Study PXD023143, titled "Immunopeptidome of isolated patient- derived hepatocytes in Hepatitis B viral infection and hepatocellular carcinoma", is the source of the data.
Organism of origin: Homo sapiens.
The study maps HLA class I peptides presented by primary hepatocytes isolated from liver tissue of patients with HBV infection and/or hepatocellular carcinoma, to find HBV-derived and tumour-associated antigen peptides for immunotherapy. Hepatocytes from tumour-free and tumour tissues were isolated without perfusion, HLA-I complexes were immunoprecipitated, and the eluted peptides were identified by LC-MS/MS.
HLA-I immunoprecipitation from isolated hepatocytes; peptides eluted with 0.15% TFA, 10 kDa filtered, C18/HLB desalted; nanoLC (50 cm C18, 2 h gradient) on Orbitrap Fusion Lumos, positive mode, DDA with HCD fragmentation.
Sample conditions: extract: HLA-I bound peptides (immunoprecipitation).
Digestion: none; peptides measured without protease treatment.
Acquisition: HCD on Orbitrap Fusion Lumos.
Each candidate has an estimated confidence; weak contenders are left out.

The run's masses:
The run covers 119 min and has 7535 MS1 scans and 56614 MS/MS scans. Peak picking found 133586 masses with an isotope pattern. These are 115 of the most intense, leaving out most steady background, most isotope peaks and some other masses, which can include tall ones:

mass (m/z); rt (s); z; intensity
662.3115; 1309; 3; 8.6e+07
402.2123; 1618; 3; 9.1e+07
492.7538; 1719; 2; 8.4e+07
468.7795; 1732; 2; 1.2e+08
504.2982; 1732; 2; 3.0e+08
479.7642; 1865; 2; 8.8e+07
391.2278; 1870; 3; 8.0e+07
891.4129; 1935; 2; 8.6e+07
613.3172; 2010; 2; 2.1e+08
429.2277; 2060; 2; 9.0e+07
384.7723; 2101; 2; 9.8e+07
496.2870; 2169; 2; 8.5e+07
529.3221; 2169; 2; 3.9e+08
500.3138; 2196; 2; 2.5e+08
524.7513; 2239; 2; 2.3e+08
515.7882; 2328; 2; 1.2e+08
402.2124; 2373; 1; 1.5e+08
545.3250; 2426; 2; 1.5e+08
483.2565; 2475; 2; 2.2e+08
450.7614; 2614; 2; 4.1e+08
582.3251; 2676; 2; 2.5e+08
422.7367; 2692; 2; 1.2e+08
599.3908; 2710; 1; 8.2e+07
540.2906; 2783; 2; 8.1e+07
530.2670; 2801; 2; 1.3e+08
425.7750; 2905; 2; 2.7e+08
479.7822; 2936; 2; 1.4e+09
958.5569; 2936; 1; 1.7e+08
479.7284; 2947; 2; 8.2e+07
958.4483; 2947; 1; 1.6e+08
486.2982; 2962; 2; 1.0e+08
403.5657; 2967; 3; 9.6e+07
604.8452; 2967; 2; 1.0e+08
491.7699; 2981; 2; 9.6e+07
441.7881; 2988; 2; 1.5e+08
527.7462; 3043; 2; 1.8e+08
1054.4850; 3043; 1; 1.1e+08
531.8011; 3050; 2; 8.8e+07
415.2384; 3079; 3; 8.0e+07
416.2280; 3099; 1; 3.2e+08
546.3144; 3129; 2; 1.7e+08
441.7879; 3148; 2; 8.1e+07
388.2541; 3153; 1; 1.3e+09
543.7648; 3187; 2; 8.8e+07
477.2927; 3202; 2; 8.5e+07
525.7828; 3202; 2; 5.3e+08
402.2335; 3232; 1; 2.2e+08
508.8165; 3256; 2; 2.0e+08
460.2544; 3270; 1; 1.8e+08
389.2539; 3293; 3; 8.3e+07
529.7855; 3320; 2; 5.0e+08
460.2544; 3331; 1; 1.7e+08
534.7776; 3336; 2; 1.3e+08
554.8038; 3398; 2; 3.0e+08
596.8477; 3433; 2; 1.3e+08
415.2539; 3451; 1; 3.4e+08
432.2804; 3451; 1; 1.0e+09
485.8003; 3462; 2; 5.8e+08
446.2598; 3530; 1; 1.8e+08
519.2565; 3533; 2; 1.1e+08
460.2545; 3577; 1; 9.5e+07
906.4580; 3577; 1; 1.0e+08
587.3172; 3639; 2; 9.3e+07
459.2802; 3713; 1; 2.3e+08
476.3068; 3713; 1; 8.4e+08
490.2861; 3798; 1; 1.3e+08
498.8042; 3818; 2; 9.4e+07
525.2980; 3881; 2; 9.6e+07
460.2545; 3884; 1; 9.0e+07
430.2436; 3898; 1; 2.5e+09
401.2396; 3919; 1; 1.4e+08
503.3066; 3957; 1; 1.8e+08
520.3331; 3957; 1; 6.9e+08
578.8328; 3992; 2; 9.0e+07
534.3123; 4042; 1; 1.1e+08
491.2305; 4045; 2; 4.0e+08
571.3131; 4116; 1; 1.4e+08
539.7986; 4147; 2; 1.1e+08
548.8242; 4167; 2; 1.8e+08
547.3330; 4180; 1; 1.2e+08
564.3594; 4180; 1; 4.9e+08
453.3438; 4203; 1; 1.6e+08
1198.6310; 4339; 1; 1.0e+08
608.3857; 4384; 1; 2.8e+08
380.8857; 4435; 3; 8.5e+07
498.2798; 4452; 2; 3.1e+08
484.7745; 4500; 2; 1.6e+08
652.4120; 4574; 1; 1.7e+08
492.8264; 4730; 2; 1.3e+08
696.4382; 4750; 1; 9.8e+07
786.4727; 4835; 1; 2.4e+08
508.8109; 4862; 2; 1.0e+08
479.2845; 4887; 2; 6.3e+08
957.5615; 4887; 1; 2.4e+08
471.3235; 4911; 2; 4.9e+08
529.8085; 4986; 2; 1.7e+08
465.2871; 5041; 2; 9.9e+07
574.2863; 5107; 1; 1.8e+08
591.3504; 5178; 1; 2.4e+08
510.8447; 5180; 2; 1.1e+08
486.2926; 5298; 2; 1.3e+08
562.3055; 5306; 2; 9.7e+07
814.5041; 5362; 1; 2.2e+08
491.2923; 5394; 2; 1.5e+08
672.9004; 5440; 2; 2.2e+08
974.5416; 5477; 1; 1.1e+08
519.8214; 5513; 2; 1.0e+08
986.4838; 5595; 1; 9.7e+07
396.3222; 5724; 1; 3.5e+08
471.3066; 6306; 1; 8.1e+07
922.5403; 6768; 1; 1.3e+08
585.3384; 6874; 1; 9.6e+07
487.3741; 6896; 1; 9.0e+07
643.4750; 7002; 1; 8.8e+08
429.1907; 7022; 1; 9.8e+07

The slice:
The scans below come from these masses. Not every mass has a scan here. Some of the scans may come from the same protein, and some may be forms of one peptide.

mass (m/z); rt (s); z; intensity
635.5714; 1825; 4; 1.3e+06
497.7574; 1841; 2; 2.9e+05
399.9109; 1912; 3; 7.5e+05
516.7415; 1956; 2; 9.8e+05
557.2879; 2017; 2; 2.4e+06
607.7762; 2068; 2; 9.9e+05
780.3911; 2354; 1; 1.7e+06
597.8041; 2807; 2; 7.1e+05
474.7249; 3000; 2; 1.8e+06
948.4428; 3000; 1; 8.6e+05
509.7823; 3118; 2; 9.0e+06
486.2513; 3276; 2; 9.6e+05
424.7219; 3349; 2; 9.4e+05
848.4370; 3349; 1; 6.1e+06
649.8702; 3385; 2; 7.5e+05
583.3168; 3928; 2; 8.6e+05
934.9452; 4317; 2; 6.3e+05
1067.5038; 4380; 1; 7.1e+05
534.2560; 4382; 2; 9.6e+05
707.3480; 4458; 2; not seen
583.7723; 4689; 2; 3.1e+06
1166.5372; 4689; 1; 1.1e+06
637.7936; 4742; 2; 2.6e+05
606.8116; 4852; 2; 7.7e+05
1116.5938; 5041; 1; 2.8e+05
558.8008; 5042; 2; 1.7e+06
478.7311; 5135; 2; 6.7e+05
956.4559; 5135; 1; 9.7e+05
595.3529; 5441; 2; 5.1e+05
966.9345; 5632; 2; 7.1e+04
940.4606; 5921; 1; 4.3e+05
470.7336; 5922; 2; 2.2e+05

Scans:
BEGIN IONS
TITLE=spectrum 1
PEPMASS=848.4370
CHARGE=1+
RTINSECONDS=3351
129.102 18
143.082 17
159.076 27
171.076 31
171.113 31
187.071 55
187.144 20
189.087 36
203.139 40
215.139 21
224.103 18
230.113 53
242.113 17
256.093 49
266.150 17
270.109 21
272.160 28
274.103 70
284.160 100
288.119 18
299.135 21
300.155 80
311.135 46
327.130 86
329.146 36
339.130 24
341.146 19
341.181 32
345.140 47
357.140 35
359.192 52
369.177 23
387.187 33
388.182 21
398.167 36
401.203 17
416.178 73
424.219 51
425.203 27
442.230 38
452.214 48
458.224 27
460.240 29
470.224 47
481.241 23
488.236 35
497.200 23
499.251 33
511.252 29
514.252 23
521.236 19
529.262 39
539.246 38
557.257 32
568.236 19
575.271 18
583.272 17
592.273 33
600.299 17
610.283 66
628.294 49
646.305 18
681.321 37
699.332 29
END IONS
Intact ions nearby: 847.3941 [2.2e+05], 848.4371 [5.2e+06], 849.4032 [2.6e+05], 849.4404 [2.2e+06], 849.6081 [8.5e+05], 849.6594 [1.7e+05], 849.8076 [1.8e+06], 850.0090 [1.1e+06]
Peptide matches:
  STIGESAAL (0.99)
Protein: Hyaluronidase-2 (HYAL2, Q12891) (or a close relative)
Peak labels:
359.192  b4
628.294  b7-H2O
470.224  b5-H2O
203.139  y2
529.262  y6-H2O
189.087  b2
488.236  b5
557.257  b6-H2O
341.181  b4-H2O
699.332  b8-H2O
460.240  a5
646.305  b7
575.271  b6

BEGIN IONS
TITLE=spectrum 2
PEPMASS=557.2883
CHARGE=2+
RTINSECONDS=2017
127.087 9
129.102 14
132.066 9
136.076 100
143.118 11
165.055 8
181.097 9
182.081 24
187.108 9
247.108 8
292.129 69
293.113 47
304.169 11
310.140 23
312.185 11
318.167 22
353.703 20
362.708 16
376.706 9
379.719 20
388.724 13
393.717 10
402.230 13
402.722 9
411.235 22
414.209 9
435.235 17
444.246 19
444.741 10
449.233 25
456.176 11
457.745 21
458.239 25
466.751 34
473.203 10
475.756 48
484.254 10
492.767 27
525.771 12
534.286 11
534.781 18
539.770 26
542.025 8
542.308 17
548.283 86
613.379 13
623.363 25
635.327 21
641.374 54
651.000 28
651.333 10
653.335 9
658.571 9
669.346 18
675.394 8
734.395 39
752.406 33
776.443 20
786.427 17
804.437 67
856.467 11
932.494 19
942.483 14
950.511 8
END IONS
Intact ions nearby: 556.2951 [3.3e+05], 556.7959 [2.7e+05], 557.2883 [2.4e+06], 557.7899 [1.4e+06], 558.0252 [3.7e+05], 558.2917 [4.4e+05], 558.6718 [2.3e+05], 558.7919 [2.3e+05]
Peptide matches:
  EQRKVYQY (0.99)
Protein: Zinc finger E-box-binding homeobox 2 (ZEB2, O60315)
Peak labels:
136.076  Imm-Y
548.283  precursor-H2O²⁺
292.129  y2-H2O
804.437  b6
641.374  b5
293.113  y2-NH3
466.751  b7²⁺
492.767  y7²⁺
623.363  b5-H2O
458.239  b7-NH3²⁺
182.081  y1
310.140  y2
457.745  b7-H2O²⁺
776.443  a6
932.494  b7
786.427  b6-H2O
542.308  b4
613.379  a5
856.467  y6
312.185  b5-H2O²⁺
456.176  y3-NH3
484.254  y7-NH3²⁺
393.717  b6-H2O²⁺
473.203  y3
414.209  b3
402.722  b6²⁺

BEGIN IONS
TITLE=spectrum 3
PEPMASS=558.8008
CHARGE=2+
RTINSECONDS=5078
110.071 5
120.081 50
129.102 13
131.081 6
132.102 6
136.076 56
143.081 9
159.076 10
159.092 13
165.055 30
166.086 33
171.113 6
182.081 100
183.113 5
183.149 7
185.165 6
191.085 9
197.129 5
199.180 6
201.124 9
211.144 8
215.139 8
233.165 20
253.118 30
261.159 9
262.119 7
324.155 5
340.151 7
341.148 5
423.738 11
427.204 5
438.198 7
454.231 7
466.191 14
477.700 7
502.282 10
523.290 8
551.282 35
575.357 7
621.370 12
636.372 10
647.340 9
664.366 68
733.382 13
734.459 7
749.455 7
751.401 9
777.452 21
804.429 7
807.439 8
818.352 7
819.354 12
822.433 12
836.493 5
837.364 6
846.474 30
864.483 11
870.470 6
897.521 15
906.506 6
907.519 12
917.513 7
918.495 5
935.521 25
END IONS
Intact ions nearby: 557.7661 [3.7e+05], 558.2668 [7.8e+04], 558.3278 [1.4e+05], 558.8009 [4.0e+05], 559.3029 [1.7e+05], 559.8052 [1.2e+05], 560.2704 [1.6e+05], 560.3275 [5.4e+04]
Peptide matches:
  LPPENILSAY (0.99)
Protein: Serum amyloid P-component (APCS, P02743)
Peak labels:
182.081  y1
664.366  b6
136.076  Imm-Y
551.282  b5
846.474  b8-H2O
253.118  y2
935.521  b9
777.452  b7
907.519  a9
864.483  b8
159.076  int SA
636.372  a6
647.340  b6-NH3
201.124  int LS
523.290  a5
211.144  b2
183.149  a2
917.513  b9-H2O
749.455  a7
438.198  int PPEN
454.231  int PENI
340.151  y3
131.081  int SA-CO
324.155  int PPE
836.493  a8
183.113  int LS-H2O
918.495  b9-NH3
341.148  int PEN

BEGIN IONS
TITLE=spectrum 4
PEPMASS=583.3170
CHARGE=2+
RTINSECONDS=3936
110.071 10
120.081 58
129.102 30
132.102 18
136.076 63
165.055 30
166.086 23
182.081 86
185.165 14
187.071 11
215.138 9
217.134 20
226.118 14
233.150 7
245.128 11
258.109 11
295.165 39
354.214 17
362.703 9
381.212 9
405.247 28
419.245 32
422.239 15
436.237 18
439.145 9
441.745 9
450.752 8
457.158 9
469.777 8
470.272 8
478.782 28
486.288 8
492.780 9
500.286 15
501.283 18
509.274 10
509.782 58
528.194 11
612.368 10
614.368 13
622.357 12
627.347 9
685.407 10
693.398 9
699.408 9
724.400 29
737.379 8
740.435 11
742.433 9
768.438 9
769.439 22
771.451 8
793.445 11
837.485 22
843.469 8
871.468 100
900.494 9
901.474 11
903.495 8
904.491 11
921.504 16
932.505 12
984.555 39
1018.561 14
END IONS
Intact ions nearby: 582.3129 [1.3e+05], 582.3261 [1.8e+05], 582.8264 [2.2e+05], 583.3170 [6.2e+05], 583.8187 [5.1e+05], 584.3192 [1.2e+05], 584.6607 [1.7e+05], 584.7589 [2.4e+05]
Peptide matches:
  FPQKIAGELY (0.99)
Protein: Protein YIPF3 (YIPF3, Q9GZM5)
Peak labels:
871.468  b8
182.081  y1
136.076  Imm-Y
509.782  y9²⁺
120.081  Imm-F
295.165  y2
984.555  b9
217.134  a2
436.237  b8²⁺
501.283  b4
354.214  int PQK
921.504  y8
1018.561  y9
226.118  int PQ
614.368  b5
258.109  int AGE
245.128  b2
187.071  int GE
793.445  y7
685.407  b6
492.780  b9²⁺
903.495  y8-H2O
843.469  a8

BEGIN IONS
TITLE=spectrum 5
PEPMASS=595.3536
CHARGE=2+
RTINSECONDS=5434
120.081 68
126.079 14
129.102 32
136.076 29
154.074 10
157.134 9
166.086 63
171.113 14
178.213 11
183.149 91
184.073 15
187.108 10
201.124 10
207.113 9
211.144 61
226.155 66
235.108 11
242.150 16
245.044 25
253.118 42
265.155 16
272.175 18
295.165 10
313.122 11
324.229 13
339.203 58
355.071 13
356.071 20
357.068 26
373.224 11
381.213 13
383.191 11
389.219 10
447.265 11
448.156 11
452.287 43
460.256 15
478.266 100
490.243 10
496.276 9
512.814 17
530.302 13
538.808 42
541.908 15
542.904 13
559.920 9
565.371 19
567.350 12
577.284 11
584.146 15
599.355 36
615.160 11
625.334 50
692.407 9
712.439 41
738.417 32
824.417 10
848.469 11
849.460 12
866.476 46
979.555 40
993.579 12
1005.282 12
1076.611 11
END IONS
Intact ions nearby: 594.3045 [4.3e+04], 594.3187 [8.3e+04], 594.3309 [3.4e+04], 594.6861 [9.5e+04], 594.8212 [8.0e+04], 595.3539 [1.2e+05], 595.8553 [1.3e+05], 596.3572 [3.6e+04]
Peptide matches:
  LPIQLFPKSF (0.99)
Protein: Sulfotransferase 2A1 (SULT2A1, Q06520)
Peak labels:
478.266  y4
183.149  a2
120.081  Imm-F
226.155  int PK
166.086  y1
211.144  b2
339.203  int PIQ
625.334  y5
866.476  y7
452.287  b4
253.118  y2
538.808  y9²⁺
712.439  b6
979.555  y8
599.355  int PIQLF
738.417  y6
565.371  b5
512.814  b9²⁺
242.150  int IQ
460.256  y4-H2O
324.229  b3
381.213  y3
530.302  y9-NH3²⁺
848.469  y7-H2O
1076.611  y9
235.108  y2-H2O
373.224  int FPK
389.219  int QLF

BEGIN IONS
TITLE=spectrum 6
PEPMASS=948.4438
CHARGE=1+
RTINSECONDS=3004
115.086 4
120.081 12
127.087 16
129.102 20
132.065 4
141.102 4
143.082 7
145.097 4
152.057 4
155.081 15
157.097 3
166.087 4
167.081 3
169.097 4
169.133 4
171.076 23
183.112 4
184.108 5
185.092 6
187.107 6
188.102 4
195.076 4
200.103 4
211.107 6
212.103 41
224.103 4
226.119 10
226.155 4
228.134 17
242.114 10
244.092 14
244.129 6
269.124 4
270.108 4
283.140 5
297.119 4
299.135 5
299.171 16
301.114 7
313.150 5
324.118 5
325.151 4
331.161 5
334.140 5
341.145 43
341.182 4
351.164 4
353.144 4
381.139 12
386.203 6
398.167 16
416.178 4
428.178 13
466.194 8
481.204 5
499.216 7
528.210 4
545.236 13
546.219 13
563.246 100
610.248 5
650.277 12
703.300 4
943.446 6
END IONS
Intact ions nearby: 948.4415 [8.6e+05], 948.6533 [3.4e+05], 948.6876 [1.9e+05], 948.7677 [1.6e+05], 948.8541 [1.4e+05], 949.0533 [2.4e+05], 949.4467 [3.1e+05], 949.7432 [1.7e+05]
Peptide matches:
  VQASPNEGF (0.99)
Protein: Hyaluronidase-2 (HYAL2, Q12891)
Peak labels:
563.246  y5
341.145  int PNE
228.134  b2
299.171  b3
398.167  int PNEG
545.236  y5-H2O
546.219  y5-NH3
428.178  int SPNE
650.277  y6
120.081  Imm-F
466.194  y4
301.114  int NEG
386.203  b4
299.135  int SPN
334.140  y3-H2O
703.300  y7-H2O
166.087  y1

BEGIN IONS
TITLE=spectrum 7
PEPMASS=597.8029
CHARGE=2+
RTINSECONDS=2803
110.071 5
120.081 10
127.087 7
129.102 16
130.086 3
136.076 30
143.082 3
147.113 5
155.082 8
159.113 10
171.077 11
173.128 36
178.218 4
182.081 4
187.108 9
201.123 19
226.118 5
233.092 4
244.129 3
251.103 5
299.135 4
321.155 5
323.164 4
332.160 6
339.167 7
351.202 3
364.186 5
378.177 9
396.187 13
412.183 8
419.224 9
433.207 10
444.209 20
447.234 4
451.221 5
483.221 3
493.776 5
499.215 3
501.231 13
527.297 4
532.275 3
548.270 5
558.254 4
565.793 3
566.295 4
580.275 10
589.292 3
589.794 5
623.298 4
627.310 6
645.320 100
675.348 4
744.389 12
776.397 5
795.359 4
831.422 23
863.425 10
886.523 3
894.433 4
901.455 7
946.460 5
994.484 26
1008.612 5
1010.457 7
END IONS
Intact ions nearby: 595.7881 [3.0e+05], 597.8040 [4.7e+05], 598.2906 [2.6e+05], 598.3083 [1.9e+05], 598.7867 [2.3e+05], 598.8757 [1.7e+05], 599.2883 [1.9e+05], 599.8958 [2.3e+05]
Peptide matches:
  SLYSVPEGQSK (0.98)
Protein: MICOS complex subunit MIC26 (APOO, Q9BUR5)
Peak labels:
645.320  y6
173.128  a2
136.076  Imm-Y
994.484  y9
831.422  y8
201.123  b2
129.102  y1-H2O
744.389  y7
433.207  b4-H2O
419.224  y4
412.183  int PEGQ
627.310  y6-H2O
364.186  b3
251.103  int YS
147.113  y1
451.221  b4
589.794  precursor-NH3²⁺ iso1
548.270  y5
323.164  y6²⁺
233.092  int YS-H2O
589.292  precursor-NH3²⁺
499.215  int PEGQS
130.086  y1-NH3
532.275  b5-H2O
Likely also present: SVM(ox)STVEWNK/2 at m/z 598.78, with b2 187.108, y3 447.234, y5 675.348, y6 776.397, y7 863.425, y8 1010.457

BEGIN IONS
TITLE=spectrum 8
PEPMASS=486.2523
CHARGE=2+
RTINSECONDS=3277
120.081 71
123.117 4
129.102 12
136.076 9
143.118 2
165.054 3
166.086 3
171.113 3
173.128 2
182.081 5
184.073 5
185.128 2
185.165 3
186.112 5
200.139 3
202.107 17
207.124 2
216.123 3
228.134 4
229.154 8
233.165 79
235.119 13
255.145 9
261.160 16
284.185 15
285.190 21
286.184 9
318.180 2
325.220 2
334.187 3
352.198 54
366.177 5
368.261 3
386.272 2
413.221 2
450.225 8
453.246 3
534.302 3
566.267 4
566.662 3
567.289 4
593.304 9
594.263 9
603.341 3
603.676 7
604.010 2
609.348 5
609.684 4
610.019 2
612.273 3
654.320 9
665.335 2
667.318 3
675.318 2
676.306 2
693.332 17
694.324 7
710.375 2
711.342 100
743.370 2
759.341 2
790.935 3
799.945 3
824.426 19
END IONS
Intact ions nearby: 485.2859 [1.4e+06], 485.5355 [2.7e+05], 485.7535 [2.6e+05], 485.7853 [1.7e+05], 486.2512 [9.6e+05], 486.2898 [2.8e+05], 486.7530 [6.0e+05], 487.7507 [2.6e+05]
Peptide matches:
  FLGSNTPHV (0.99)
Protein: Inositol 1,4,5-trisphosphate-gated calcium channel ITPR2 (ITPR2, Q14571)
Peak labels:
711.342  y7
233.165  a2
120.081  Imm-F
352.198  y3
824.426  y8
693.332  y7-H2O
261.160  b2
235.119  int PH
255.145  y2
654.320  y6
567.289  y5
171.113  int LG
334.187  y3-H2O
453.246  y4
143.118  int LG-CO
318.180  b3
207.124  int PH-CO

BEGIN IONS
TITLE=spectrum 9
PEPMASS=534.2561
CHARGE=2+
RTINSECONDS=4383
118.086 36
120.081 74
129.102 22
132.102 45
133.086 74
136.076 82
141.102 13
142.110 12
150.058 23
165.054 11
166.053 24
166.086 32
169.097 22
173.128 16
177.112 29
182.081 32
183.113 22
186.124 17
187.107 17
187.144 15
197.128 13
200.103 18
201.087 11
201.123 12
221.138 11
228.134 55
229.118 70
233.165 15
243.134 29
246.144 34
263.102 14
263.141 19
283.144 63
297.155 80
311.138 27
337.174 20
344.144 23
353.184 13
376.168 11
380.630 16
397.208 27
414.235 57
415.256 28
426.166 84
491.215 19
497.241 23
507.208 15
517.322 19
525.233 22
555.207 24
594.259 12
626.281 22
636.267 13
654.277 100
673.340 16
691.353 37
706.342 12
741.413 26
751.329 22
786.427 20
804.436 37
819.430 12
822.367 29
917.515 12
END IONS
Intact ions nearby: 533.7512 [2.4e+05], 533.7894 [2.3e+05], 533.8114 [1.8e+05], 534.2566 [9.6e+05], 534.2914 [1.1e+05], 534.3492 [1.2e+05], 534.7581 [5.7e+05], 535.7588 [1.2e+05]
Peptide matches:
  YFDVEPAQV (0.99)
Protein: Protein YIPF3 (YIPF3, Q9GZM5)
Peak labels:
654.277  b5
426.166  b3
136.076  Imm-Y
297.155  int PAQ
120.081  Imm-F
229.118  y2-NH3
283.144  a2
414.235  y4
228.134  y2-H2O
118.086  y1
246.144  y2
822.367  b7
311.138  b2
397.208  y4-NH3
497.241  a4
344.144  int DVE
525.233  b4
751.329  b6
626.281  a5
491.215  int FDVE
636.267  b5-H2O

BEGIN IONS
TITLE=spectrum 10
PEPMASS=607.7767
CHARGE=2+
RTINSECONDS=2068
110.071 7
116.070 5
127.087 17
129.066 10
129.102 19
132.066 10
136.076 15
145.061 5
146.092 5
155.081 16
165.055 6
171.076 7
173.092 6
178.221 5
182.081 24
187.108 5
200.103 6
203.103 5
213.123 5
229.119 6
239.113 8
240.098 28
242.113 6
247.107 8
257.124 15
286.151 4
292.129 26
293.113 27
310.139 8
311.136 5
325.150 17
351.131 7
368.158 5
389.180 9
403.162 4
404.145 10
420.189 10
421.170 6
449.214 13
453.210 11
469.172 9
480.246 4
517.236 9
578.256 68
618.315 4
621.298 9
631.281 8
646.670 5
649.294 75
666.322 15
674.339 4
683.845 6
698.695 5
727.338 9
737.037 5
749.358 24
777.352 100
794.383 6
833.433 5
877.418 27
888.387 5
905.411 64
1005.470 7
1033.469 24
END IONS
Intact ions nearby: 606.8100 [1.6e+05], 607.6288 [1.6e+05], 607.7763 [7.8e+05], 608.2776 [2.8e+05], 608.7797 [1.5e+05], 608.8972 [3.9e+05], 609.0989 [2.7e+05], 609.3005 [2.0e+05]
Peptide matches:
  REYEAQQQY (0.99)
Protein: ATP-binding cassette sub-family F member 3 (ABCF3, Q9NUQ8)
Peak labels:
777.352  b6
649.294  b5
578.256  b4
905.411  b7
293.113  y2-NH3
877.418  a7
292.129  y2-H2O
182.081  y1
1033.469  b8
749.358  a6
325.150  b5²⁺
136.076  Imm-Y
257.124  int QQ
449.214  b3
453.210  b7²⁺
420.189  y3-H2O
389.180  b6²⁺
517.236  b8²⁺
621.298  a5
310.139  y2
631.281  b5-H2O
1005.470  a8
200.103  int AQ
421.170  y3-NH3
888.387  b7-NH3
286.151  b2

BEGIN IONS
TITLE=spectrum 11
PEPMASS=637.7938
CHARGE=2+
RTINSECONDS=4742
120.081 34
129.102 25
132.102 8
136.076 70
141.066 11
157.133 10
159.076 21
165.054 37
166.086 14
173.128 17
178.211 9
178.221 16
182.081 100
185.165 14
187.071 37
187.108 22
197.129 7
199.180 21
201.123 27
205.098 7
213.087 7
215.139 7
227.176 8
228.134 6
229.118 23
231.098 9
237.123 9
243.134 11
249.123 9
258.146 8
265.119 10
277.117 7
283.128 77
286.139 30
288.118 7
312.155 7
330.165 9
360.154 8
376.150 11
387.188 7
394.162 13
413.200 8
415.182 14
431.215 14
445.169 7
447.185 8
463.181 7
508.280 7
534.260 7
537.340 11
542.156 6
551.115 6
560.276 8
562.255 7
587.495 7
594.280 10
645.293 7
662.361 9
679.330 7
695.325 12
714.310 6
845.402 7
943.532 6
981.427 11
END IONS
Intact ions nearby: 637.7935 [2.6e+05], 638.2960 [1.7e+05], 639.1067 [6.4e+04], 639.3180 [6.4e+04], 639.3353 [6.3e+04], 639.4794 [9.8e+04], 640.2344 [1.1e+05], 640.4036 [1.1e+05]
Peptide matches:
  GEVEFTSLETY (0.99)
Protein: D-beta-hydroxybutyrate dehydrogenase, mitochondrial (BDH1, Q02338)
Peak labels:
182.081  y1
283.128  y2
136.076  Imm-Y
187.071  b2
120.081  Imm-F
286.139  b3
201.123  int SL
229.118  int EV
159.076  a2
173.128  int SL-CO
415.182  b4
431.215  int TSLE
394.162  y3-H2O
695.325  y6-H2O
243.134  int LE
265.119  y2-H2O
594.280  y5-H2O
231.098  int ET
330.165  int SLE
249.123  int FT
258.146  a3
215.139  int LE-CO
312.155  int SLE-H2O
845.402  b8-H2O
562.255  b5
645.293  b6-H2O
387.188  a4
277.117  int EF
213.087  int ET-H2O

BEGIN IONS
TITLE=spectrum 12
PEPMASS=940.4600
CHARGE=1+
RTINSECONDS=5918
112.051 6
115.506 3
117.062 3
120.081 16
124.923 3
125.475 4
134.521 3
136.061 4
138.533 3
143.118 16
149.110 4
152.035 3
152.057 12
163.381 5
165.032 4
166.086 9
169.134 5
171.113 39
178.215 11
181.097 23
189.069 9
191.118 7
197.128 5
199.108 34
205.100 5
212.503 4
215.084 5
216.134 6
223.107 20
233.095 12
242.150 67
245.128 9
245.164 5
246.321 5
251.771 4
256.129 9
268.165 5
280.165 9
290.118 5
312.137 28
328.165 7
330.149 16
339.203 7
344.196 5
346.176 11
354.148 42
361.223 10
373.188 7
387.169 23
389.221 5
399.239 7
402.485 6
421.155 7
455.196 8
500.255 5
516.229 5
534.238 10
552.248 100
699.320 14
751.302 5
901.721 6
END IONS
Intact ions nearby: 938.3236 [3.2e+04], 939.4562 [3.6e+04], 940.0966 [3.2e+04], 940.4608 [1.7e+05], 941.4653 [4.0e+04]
Peptide matches:
  GIAFPTMGF (0.99)
Protein: Sulfotransferase 2A1 (SULT2A1, Q06520)
Peak labels:
552.248  y5
242.150  b3
354.148  y3
171.113  b2
199.108  int PT
312.137  int PTM-H2O
181.097  int PT-H2O
387.169  int PTMG
223.107  y2
120.081  Imm-F
330.149  int PTM
143.118  a2
699.320  y6
233.095  int TM
346.176  int FPT
361.223  a4
534.238  y5-H2O
245.128  int FP
189.069  int MG
166.086  y1
455.196  y4
328.165  int FPT-H2O
205.100  int TM-CO
215.084  int TM-H2O
389.221  b4
290.118  int TMG

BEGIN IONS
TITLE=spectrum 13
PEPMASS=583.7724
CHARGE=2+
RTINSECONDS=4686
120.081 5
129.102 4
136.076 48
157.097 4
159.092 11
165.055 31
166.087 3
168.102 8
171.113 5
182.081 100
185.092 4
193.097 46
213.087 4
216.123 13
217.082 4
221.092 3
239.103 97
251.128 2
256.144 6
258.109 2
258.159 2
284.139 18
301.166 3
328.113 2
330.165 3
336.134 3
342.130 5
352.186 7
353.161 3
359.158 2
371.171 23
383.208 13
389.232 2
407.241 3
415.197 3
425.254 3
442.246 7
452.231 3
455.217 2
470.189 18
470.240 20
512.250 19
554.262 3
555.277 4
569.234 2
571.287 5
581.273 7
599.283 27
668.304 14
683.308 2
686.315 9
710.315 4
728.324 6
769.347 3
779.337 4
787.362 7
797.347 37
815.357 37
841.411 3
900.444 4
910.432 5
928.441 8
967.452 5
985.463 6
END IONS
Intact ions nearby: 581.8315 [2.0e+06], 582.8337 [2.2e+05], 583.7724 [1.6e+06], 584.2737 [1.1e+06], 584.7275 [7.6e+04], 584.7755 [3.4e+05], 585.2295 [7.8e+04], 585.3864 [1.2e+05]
Peptide matches:
  SPWVESEIGY (0.99)
Protein: Sulfotransferase 2A1 (SULT2A1, Q06520)
Peak labels:
182.081  y1
239.103  y2
136.076  Imm-Y
815.357  b7
797.347  b7-H2O
599.283  b5
371.171  b3
470.240  b4
512.250  int PWVE
284.139  int PW
668.304  b6-H2O
383.208  int PWV
159.092  Imm-W
686.315  b6
928.441  b8
787.362  a7
442.246  a4
581.273  b5-H2O
352.186  y3
256.144  int PW-CO
985.463  b9
728.324  int PWVESE
967.452  b9-H2O
910.432  b8-H2O
171.113  int IG
571.287  a5
185.092  b2
217.082  int ES
157.097  a2
900.444  a8
415.197  int WVE
221.092  y2-H2O
452.231  b4-H2O
330.165  int SEI
353.161  b3-H2O

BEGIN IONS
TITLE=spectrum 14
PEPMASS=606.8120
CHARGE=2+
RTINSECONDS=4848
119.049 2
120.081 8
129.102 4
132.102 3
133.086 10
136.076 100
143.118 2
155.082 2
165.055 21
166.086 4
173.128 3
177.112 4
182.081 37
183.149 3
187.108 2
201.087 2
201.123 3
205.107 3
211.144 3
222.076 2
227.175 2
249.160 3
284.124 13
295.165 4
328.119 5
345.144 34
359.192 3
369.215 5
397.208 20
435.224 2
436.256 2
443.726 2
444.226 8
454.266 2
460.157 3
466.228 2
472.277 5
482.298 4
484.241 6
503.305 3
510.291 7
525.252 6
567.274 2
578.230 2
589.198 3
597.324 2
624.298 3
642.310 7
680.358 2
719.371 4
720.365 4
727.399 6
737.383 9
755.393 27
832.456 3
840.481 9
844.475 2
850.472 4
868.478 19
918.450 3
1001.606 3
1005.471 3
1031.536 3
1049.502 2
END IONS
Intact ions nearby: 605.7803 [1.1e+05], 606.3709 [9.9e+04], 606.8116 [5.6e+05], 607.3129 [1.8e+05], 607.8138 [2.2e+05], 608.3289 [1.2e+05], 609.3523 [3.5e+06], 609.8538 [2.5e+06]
Peptide matches:
  LPADISTGIYY (0.99)
Protein: Riboflavin kinase (RFK, Q969G6)
Peak labels:
136.076  Imm-Y
182.081  y1
345.144  y2
755.393  b8
397.208  b4
868.478  b9
284.124  int PAD
737.383  b8-H2O
840.481  a9
510.291  b5
727.399  a8
484.241  int PADIS
369.215  a4
850.472  b9-H2O
482.298  a5
183.149  a2
1031.536  b10
211.144  b2
201.123  int IS
359.192  int ISTG
173.128  int IS-CO
680.358  b7-H2O
597.324  b6
435.224  int TGIY

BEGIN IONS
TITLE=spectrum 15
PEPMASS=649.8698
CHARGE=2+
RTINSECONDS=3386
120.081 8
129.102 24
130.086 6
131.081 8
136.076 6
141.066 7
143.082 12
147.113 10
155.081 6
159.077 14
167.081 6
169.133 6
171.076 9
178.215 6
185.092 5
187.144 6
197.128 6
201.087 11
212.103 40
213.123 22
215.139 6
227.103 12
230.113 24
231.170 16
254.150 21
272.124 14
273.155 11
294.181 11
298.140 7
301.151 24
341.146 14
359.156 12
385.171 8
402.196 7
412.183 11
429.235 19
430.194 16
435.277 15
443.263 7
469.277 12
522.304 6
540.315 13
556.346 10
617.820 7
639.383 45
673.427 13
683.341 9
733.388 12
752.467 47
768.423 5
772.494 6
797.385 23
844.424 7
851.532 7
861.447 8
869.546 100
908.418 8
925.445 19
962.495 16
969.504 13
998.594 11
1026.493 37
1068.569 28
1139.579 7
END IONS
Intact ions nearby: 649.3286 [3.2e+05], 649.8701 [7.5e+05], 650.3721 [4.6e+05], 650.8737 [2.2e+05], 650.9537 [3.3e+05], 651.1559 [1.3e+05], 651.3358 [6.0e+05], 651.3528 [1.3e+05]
Peptide matches:
  ASAAEPVGSKAVLV (0.99)
Protein: D-beta-hydroxybutyrate dehydrogenase, mitochondrial (BDH1, Q02338)
Peak labels:
869.546  y9
212.103  b3-H2O
1068.569  b12
230.113  b3
301.151  b4
254.150  int PVG
231.170  y2
430.194  b5
435.277  y9²⁺
159.077  b2
272.124  int AAE
540.315  int PVGSKA
673.427  y7
969.504  b11
469.277  int PVGSK
359.156  int SAAE
998.594  y10
273.155  a4
412.183  b5-H2O
683.341  b8
131.081  a2
402.196  a5
298.140  int AEP
851.532  y9-H2O
141.066  b2-H2O
772.494  y8
Likely also present: GTLTQNEM(ox)IFK/2 at m/z 649.33, with y1 147.113, y2 294.181, y6 797.385, y7 925.445, y8 1026.493, y9 1139.579

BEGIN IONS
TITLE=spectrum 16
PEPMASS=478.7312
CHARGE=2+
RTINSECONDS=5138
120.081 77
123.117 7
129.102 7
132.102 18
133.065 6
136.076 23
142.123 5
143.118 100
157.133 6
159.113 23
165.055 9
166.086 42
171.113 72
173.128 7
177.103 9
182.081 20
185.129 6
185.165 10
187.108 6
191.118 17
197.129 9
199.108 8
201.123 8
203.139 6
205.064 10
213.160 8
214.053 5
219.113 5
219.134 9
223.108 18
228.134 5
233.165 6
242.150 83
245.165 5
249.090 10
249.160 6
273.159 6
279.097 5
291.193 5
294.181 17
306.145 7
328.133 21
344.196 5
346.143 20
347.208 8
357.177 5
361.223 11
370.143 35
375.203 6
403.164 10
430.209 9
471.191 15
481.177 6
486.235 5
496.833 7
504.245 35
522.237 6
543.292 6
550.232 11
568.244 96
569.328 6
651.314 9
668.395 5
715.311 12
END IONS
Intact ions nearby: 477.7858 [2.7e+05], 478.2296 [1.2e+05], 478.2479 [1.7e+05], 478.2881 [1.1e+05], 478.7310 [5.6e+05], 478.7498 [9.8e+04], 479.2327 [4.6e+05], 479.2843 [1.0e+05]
Compared with scan 12, the neutral mass is about 16.00 Da heavier. Shared peaks include that scan's b2, b3, y1 and y2. Shifted by that mass: that scan's y3 to 370.143, y4 to 471.191, y5 to 568.244, y6 to 715.311.
Peptide matches:
  GIAFPTM(ox)GF (0.99)
Protein: Sulfotransferase 2A1 (SULT2A1, Q06520)
Peak labels:
143.118  a2
568.244  y5
242.150  b3
120.081  Imm-F
171.113  b2
166.086  y1
504.245  y5-CH4SO
370.143  y3
328.133  int PTM(ox)-H2O
346.143  int PTM(ox)
223.108  y2
191.118  int AF-CO
471.191  y4
715.311  y6
550.232  y5-H2O
205.064  int M(ox)G
403.164  int PTM(ox)G
249.090  int TM(ox)
651.314  y6-CH4SO
199.108  int PT
306.145  y3-CH4SO
185.129  int IA
157.133  int IA-CO
219.113  int AF

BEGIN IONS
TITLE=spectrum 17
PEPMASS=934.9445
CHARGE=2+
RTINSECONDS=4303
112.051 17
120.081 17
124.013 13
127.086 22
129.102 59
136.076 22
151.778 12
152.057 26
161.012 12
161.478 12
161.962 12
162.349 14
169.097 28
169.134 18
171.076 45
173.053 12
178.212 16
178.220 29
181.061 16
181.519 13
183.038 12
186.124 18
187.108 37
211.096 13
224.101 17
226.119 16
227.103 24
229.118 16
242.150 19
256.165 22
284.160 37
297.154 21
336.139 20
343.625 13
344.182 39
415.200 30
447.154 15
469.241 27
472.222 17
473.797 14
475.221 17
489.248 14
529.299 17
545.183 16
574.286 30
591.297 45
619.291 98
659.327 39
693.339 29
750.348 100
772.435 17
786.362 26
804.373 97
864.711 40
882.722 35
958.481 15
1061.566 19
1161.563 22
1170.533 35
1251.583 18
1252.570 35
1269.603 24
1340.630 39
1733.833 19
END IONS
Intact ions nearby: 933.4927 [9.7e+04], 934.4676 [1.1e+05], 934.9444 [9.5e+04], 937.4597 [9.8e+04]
Peptide matches: no confident match

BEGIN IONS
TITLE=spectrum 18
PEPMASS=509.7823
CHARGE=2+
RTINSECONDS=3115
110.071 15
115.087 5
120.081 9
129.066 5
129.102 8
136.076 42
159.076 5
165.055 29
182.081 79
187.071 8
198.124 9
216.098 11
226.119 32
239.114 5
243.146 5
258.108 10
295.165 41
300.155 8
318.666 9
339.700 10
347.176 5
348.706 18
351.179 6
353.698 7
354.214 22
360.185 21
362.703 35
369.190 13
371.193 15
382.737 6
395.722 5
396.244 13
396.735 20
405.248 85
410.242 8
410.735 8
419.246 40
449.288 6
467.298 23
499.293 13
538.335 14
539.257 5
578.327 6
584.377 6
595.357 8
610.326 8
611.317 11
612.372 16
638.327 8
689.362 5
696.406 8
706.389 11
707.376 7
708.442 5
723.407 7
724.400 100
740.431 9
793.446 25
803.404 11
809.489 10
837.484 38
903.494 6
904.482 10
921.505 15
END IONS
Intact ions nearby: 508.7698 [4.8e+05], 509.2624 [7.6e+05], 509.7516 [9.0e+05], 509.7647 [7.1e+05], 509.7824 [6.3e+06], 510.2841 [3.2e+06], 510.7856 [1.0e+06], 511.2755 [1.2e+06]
Relative to scan 4, the neutral mass is about 147.07 Da lighter. Recurring here: that scan's y1, y2, y7 and y8. Moved by the same mass, divided by the ion's charge: scan 4's b4 to 354.214 (b3 here), b5 to 467.298 (b4 here), b6 to 538.335 (b5 here), b8 to 724.400 (b7 here), b8²⁺ to 362.703 (b7²⁺ here).
Peptide matches:
  PQKIAGELY (0.99)
Protein: Protein YIPF3 (YIPF3, Q9GZM5)
Peak labels:
724.400  b7
182.081  y1
136.076  Imm-Y
295.165  y2
419.246  b8²⁺
837.484  b8
362.703  b7²⁺
226.119  b2
793.446  y7
467.298  b4
354.214  b3
371.193  int IAGE
921.505  y8
538.335  b5
706.389  b7-H2O
258.108  int AGE
904.482  y8-NH3
809.489  a8
198.124  a2
300.155  int GEL
187.071  int GE
595.357  b6
410.242  b8-H2O²⁺
410.735  b8-NH3²⁺
696.406  a7
353.698  b7-H2O²⁺
707.376  b7-NH3
578.327  b6-NH3
449.288  b4-H2O
903.494  y8-H2O
159.076  int GE-CO
129.066  int AG

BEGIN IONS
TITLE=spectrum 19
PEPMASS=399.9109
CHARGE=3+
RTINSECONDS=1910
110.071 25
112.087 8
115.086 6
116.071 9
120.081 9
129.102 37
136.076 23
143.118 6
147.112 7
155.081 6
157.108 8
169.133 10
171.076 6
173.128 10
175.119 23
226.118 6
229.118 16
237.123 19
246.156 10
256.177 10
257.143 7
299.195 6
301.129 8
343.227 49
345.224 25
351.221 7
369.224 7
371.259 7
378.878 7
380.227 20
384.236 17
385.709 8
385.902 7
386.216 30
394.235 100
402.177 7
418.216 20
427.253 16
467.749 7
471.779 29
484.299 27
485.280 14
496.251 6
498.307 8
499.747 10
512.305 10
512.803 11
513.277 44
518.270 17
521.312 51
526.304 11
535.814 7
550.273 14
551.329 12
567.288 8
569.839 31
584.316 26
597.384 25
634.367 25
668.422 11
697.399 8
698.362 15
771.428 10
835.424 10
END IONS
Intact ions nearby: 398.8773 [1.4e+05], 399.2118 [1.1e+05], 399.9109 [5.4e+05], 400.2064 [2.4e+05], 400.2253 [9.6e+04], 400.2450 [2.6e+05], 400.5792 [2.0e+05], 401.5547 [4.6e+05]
Peptide matches:
  RVQEALRVAR (0.99)
Protein: Hyaluronidase-2 (HYAL2, Q12891)
Peak labels:
394.235  precursor-NH3³⁺
521.312  y9²⁺
343.227  y6²⁺
513.277  b4
471.779  y8²⁺
484.299  y4-NH3
584.316  b5
345.224  y3
597.384  y5-NH3
175.119  y1
384.236  b3
427.253  b7²⁺
485.280  a4
512.803  y9-NH3²⁺
668.422  y6-NH3
246.156  y2
512.305  b9²⁺
256.177  b2
120.081  b2-NH3²⁺
697.399  b6
112.087  Imm-R-NH3
157.108  y1-H2O
567.288  b5-NH3
257.143  b4²⁺
299.195  y5-NH3²⁺
496.251  b4-NH3

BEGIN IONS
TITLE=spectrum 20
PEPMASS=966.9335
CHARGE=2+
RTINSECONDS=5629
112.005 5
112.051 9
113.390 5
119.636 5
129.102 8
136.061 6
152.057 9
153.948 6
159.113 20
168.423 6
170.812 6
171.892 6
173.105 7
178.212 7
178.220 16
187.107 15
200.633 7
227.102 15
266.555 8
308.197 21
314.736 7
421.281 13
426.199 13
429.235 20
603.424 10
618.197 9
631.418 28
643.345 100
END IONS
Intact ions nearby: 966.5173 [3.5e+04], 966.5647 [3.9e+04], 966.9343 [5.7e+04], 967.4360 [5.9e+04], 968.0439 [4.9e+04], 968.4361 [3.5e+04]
Peptide matches: no peptide assigned

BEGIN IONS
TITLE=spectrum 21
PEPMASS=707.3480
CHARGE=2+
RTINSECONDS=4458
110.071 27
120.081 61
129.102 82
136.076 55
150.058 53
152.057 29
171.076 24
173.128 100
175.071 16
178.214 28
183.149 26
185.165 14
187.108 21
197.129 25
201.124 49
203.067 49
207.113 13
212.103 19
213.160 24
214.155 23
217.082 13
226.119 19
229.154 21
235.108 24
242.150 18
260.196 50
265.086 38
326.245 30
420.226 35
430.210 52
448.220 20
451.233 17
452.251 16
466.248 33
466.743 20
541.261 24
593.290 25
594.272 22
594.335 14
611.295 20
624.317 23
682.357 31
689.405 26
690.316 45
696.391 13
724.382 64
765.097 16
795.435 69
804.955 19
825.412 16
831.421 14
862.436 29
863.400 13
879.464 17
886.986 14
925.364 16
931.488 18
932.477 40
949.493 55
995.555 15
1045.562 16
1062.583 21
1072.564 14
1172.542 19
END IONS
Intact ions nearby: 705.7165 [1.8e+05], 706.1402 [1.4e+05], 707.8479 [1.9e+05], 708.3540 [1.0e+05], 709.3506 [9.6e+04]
Peptide matches:
  QIMTHLPGAISDM (0.99)
Protein: D-beta-hydroxybutyrate dehydrogenase, mitochondrial (BDH1, Q02338)
Peak labels:
724.382  b6
949.493  b9
150.058  y1
690.316  y7
932.477  b9-NH3
265.086  y2
466.248  b9-H2O²⁺
110.071  Imm-H
593.290  b5-H2O
541.261  int PGAISD
624.317  b12-NH3²⁺
214.155  a2
594.272  b5-NH3
1062.583  b10
611.295  b5
466.743  b9-NH3²⁺
226.119  int PGA
1172.542  y11
242.150  b2
931.488  b9-H2O
1045.562  b10-NH3
696.391  a6

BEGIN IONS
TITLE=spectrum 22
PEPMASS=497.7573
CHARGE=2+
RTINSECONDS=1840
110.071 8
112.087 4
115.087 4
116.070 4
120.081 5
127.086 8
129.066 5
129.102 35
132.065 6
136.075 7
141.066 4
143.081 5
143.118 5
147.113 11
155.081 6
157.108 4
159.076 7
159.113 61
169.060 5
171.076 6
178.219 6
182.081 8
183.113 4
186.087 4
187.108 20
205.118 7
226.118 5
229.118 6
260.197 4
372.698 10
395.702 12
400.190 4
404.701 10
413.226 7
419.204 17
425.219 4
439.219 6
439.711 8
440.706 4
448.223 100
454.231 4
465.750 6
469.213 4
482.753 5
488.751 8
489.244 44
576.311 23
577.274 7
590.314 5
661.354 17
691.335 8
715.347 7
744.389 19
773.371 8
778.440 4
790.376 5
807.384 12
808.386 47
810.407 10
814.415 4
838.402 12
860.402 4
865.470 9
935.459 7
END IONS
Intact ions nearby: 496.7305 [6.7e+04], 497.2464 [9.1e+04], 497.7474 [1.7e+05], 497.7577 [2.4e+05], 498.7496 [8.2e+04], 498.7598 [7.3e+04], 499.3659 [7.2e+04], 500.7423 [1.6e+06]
Peptide matches:
  RFDSAGRSV (0.99)
Protein: Hyaluronidase-2 (HYAL2, Q12891)
Peak labels:
489.244  precursor-NH3²⁺
576.311  y6
187.108  y2-H2O
419.204  b3
395.702  b7²⁺
838.402  y8
773.371  b7-NH3
691.335  y7
488.751  precursor-H2O²⁺
205.118  y2
577.274  b5
439.219  b8²⁺
120.081  Imm-F
860.402  b8-NH3
112.087  Imm-R-NH3

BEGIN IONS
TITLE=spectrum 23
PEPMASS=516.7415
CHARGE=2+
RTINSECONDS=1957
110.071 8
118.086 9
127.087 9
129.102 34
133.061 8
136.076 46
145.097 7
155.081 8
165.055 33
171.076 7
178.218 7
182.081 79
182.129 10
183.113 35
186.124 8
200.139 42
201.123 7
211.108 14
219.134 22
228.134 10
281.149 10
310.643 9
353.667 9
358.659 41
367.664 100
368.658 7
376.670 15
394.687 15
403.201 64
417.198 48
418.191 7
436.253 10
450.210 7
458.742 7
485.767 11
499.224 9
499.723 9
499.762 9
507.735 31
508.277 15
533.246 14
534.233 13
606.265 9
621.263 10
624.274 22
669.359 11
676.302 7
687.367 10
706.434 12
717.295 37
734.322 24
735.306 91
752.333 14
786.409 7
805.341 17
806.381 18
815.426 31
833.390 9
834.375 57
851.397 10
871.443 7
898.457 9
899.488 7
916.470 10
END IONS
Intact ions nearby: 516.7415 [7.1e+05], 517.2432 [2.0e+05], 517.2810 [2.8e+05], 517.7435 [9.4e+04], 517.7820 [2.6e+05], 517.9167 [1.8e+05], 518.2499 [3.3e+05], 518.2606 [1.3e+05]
Peptide matches:
  QVEGHSNVY (0.99)
Protein: Ferroptosis suppressor protein 1 (AIFM2, Q9BRQ8)
Peak labels:
367.664  b7-H2O²⁺
735.306  b7-NH3
182.081  y1
834.375  b8-NH3
417.198  b8-H2O²⁺
136.076  Imm-Y
200.139  a2
507.735  precursor-H2O²⁺
734.322  b7-H2O
805.341  y7
376.670  b7²⁺
533.246  b5-H2O
752.333  b7
211.108  b2-NH3
534.233  b5-NH3
621.263  b6-NH3
281.149  y2
851.397  b8
228.134  b2
310.643  b6-H2O²⁺
833.390  b8-H2O
110.071  Imm-H
676.302  y6

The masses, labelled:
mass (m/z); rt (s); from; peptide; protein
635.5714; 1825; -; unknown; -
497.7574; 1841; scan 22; RFDSAGRSV; HYAL2
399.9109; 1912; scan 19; RVQEALRVAR; HYAL2
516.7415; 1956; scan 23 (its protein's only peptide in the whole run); QVEGHSNVY; AIFM2 (rests on one peptide)
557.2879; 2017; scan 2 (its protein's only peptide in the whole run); EQRKVYQY; ZEB2 (rests on one peptide)
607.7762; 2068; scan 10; REYEAQQQY; ABCF3
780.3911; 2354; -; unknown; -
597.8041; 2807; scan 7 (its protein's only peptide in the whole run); SLYSVPEGQSK; APOO (rests on one peptide)
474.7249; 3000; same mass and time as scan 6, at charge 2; VQASPNEGF; HYAL2
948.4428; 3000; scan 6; VQASPNEGF; HYAL2
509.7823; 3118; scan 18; PQKIAGELY; YIPF3
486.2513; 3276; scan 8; FLGSNTPHV; ITPR2
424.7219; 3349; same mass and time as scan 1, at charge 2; STIGESAAL; HYAL2 (or a close relative)
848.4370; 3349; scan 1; STIGESAAL; HYAL2 (or a close relative)
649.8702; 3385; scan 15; ASAAEPVGSKAVLV; BDH1
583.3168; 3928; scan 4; FPQKIAGELY; YIPF3
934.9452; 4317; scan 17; unknown; -
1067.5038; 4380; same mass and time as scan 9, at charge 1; YFDVEPAQV; YIPF3
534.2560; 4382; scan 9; YFDVEPAQV; YIPF3
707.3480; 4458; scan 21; QIMTHLPGAISDM; BDH1
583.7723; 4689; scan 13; SPWVESEIGY; SULT2A1
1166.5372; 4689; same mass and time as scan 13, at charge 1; SPWVESEIGY; SULT2A1
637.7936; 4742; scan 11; GEVEFTSLETY; BDH1
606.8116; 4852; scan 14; LPADISTGIYY; RFK
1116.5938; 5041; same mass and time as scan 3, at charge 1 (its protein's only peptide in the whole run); LPPENILSAY; APCS (rests on one peptide)
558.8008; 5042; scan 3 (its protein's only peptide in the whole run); LPPENILSAY; APCS (rests on one peptide)
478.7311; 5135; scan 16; GIAFPTM(ox)GF; SULT2A1
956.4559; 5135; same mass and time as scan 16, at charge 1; GIAFPTM(ox)GF; SULT2A1
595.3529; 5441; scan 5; LPIQLFPKSF; SULT2A1
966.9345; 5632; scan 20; unknown; -
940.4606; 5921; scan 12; GIAFPTMGF; SULT2A1
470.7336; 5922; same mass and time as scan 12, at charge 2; GIAFPTMGF; SULT2A1

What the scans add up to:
- Scans 1, 6, 19 and 22: 4 peptides of Hyaluronidase-2 (HYAL2, Q12891). These scans cover residues 62-70, 88-96, 271-280 and 312-320 of its 473 residues. 1 of the peptides could also come from a close relative.
- Scans 4, 9 and 18: 3 peptides of Protein YIPF3 (YIPF3, Q9GZM5). These scans cover residues 121-129 and 145-154 of its 350 residues.
- Scans 5, 12, 13 and 16: 3 peptides of Sulfotransferase 2A1 (SULT2A1, Q06520). These scans cover residues 10-18, 75-84 and 100-109 of its 285 residues.
- Scans 11, 15 and 21: 3 peptides of D-beta-hydroxybutyrate dehydrogenase, mitochondrial (BDH1, Q02338). These scans cover residues 47-60, 151-161 and 327-339 of its 343 residues.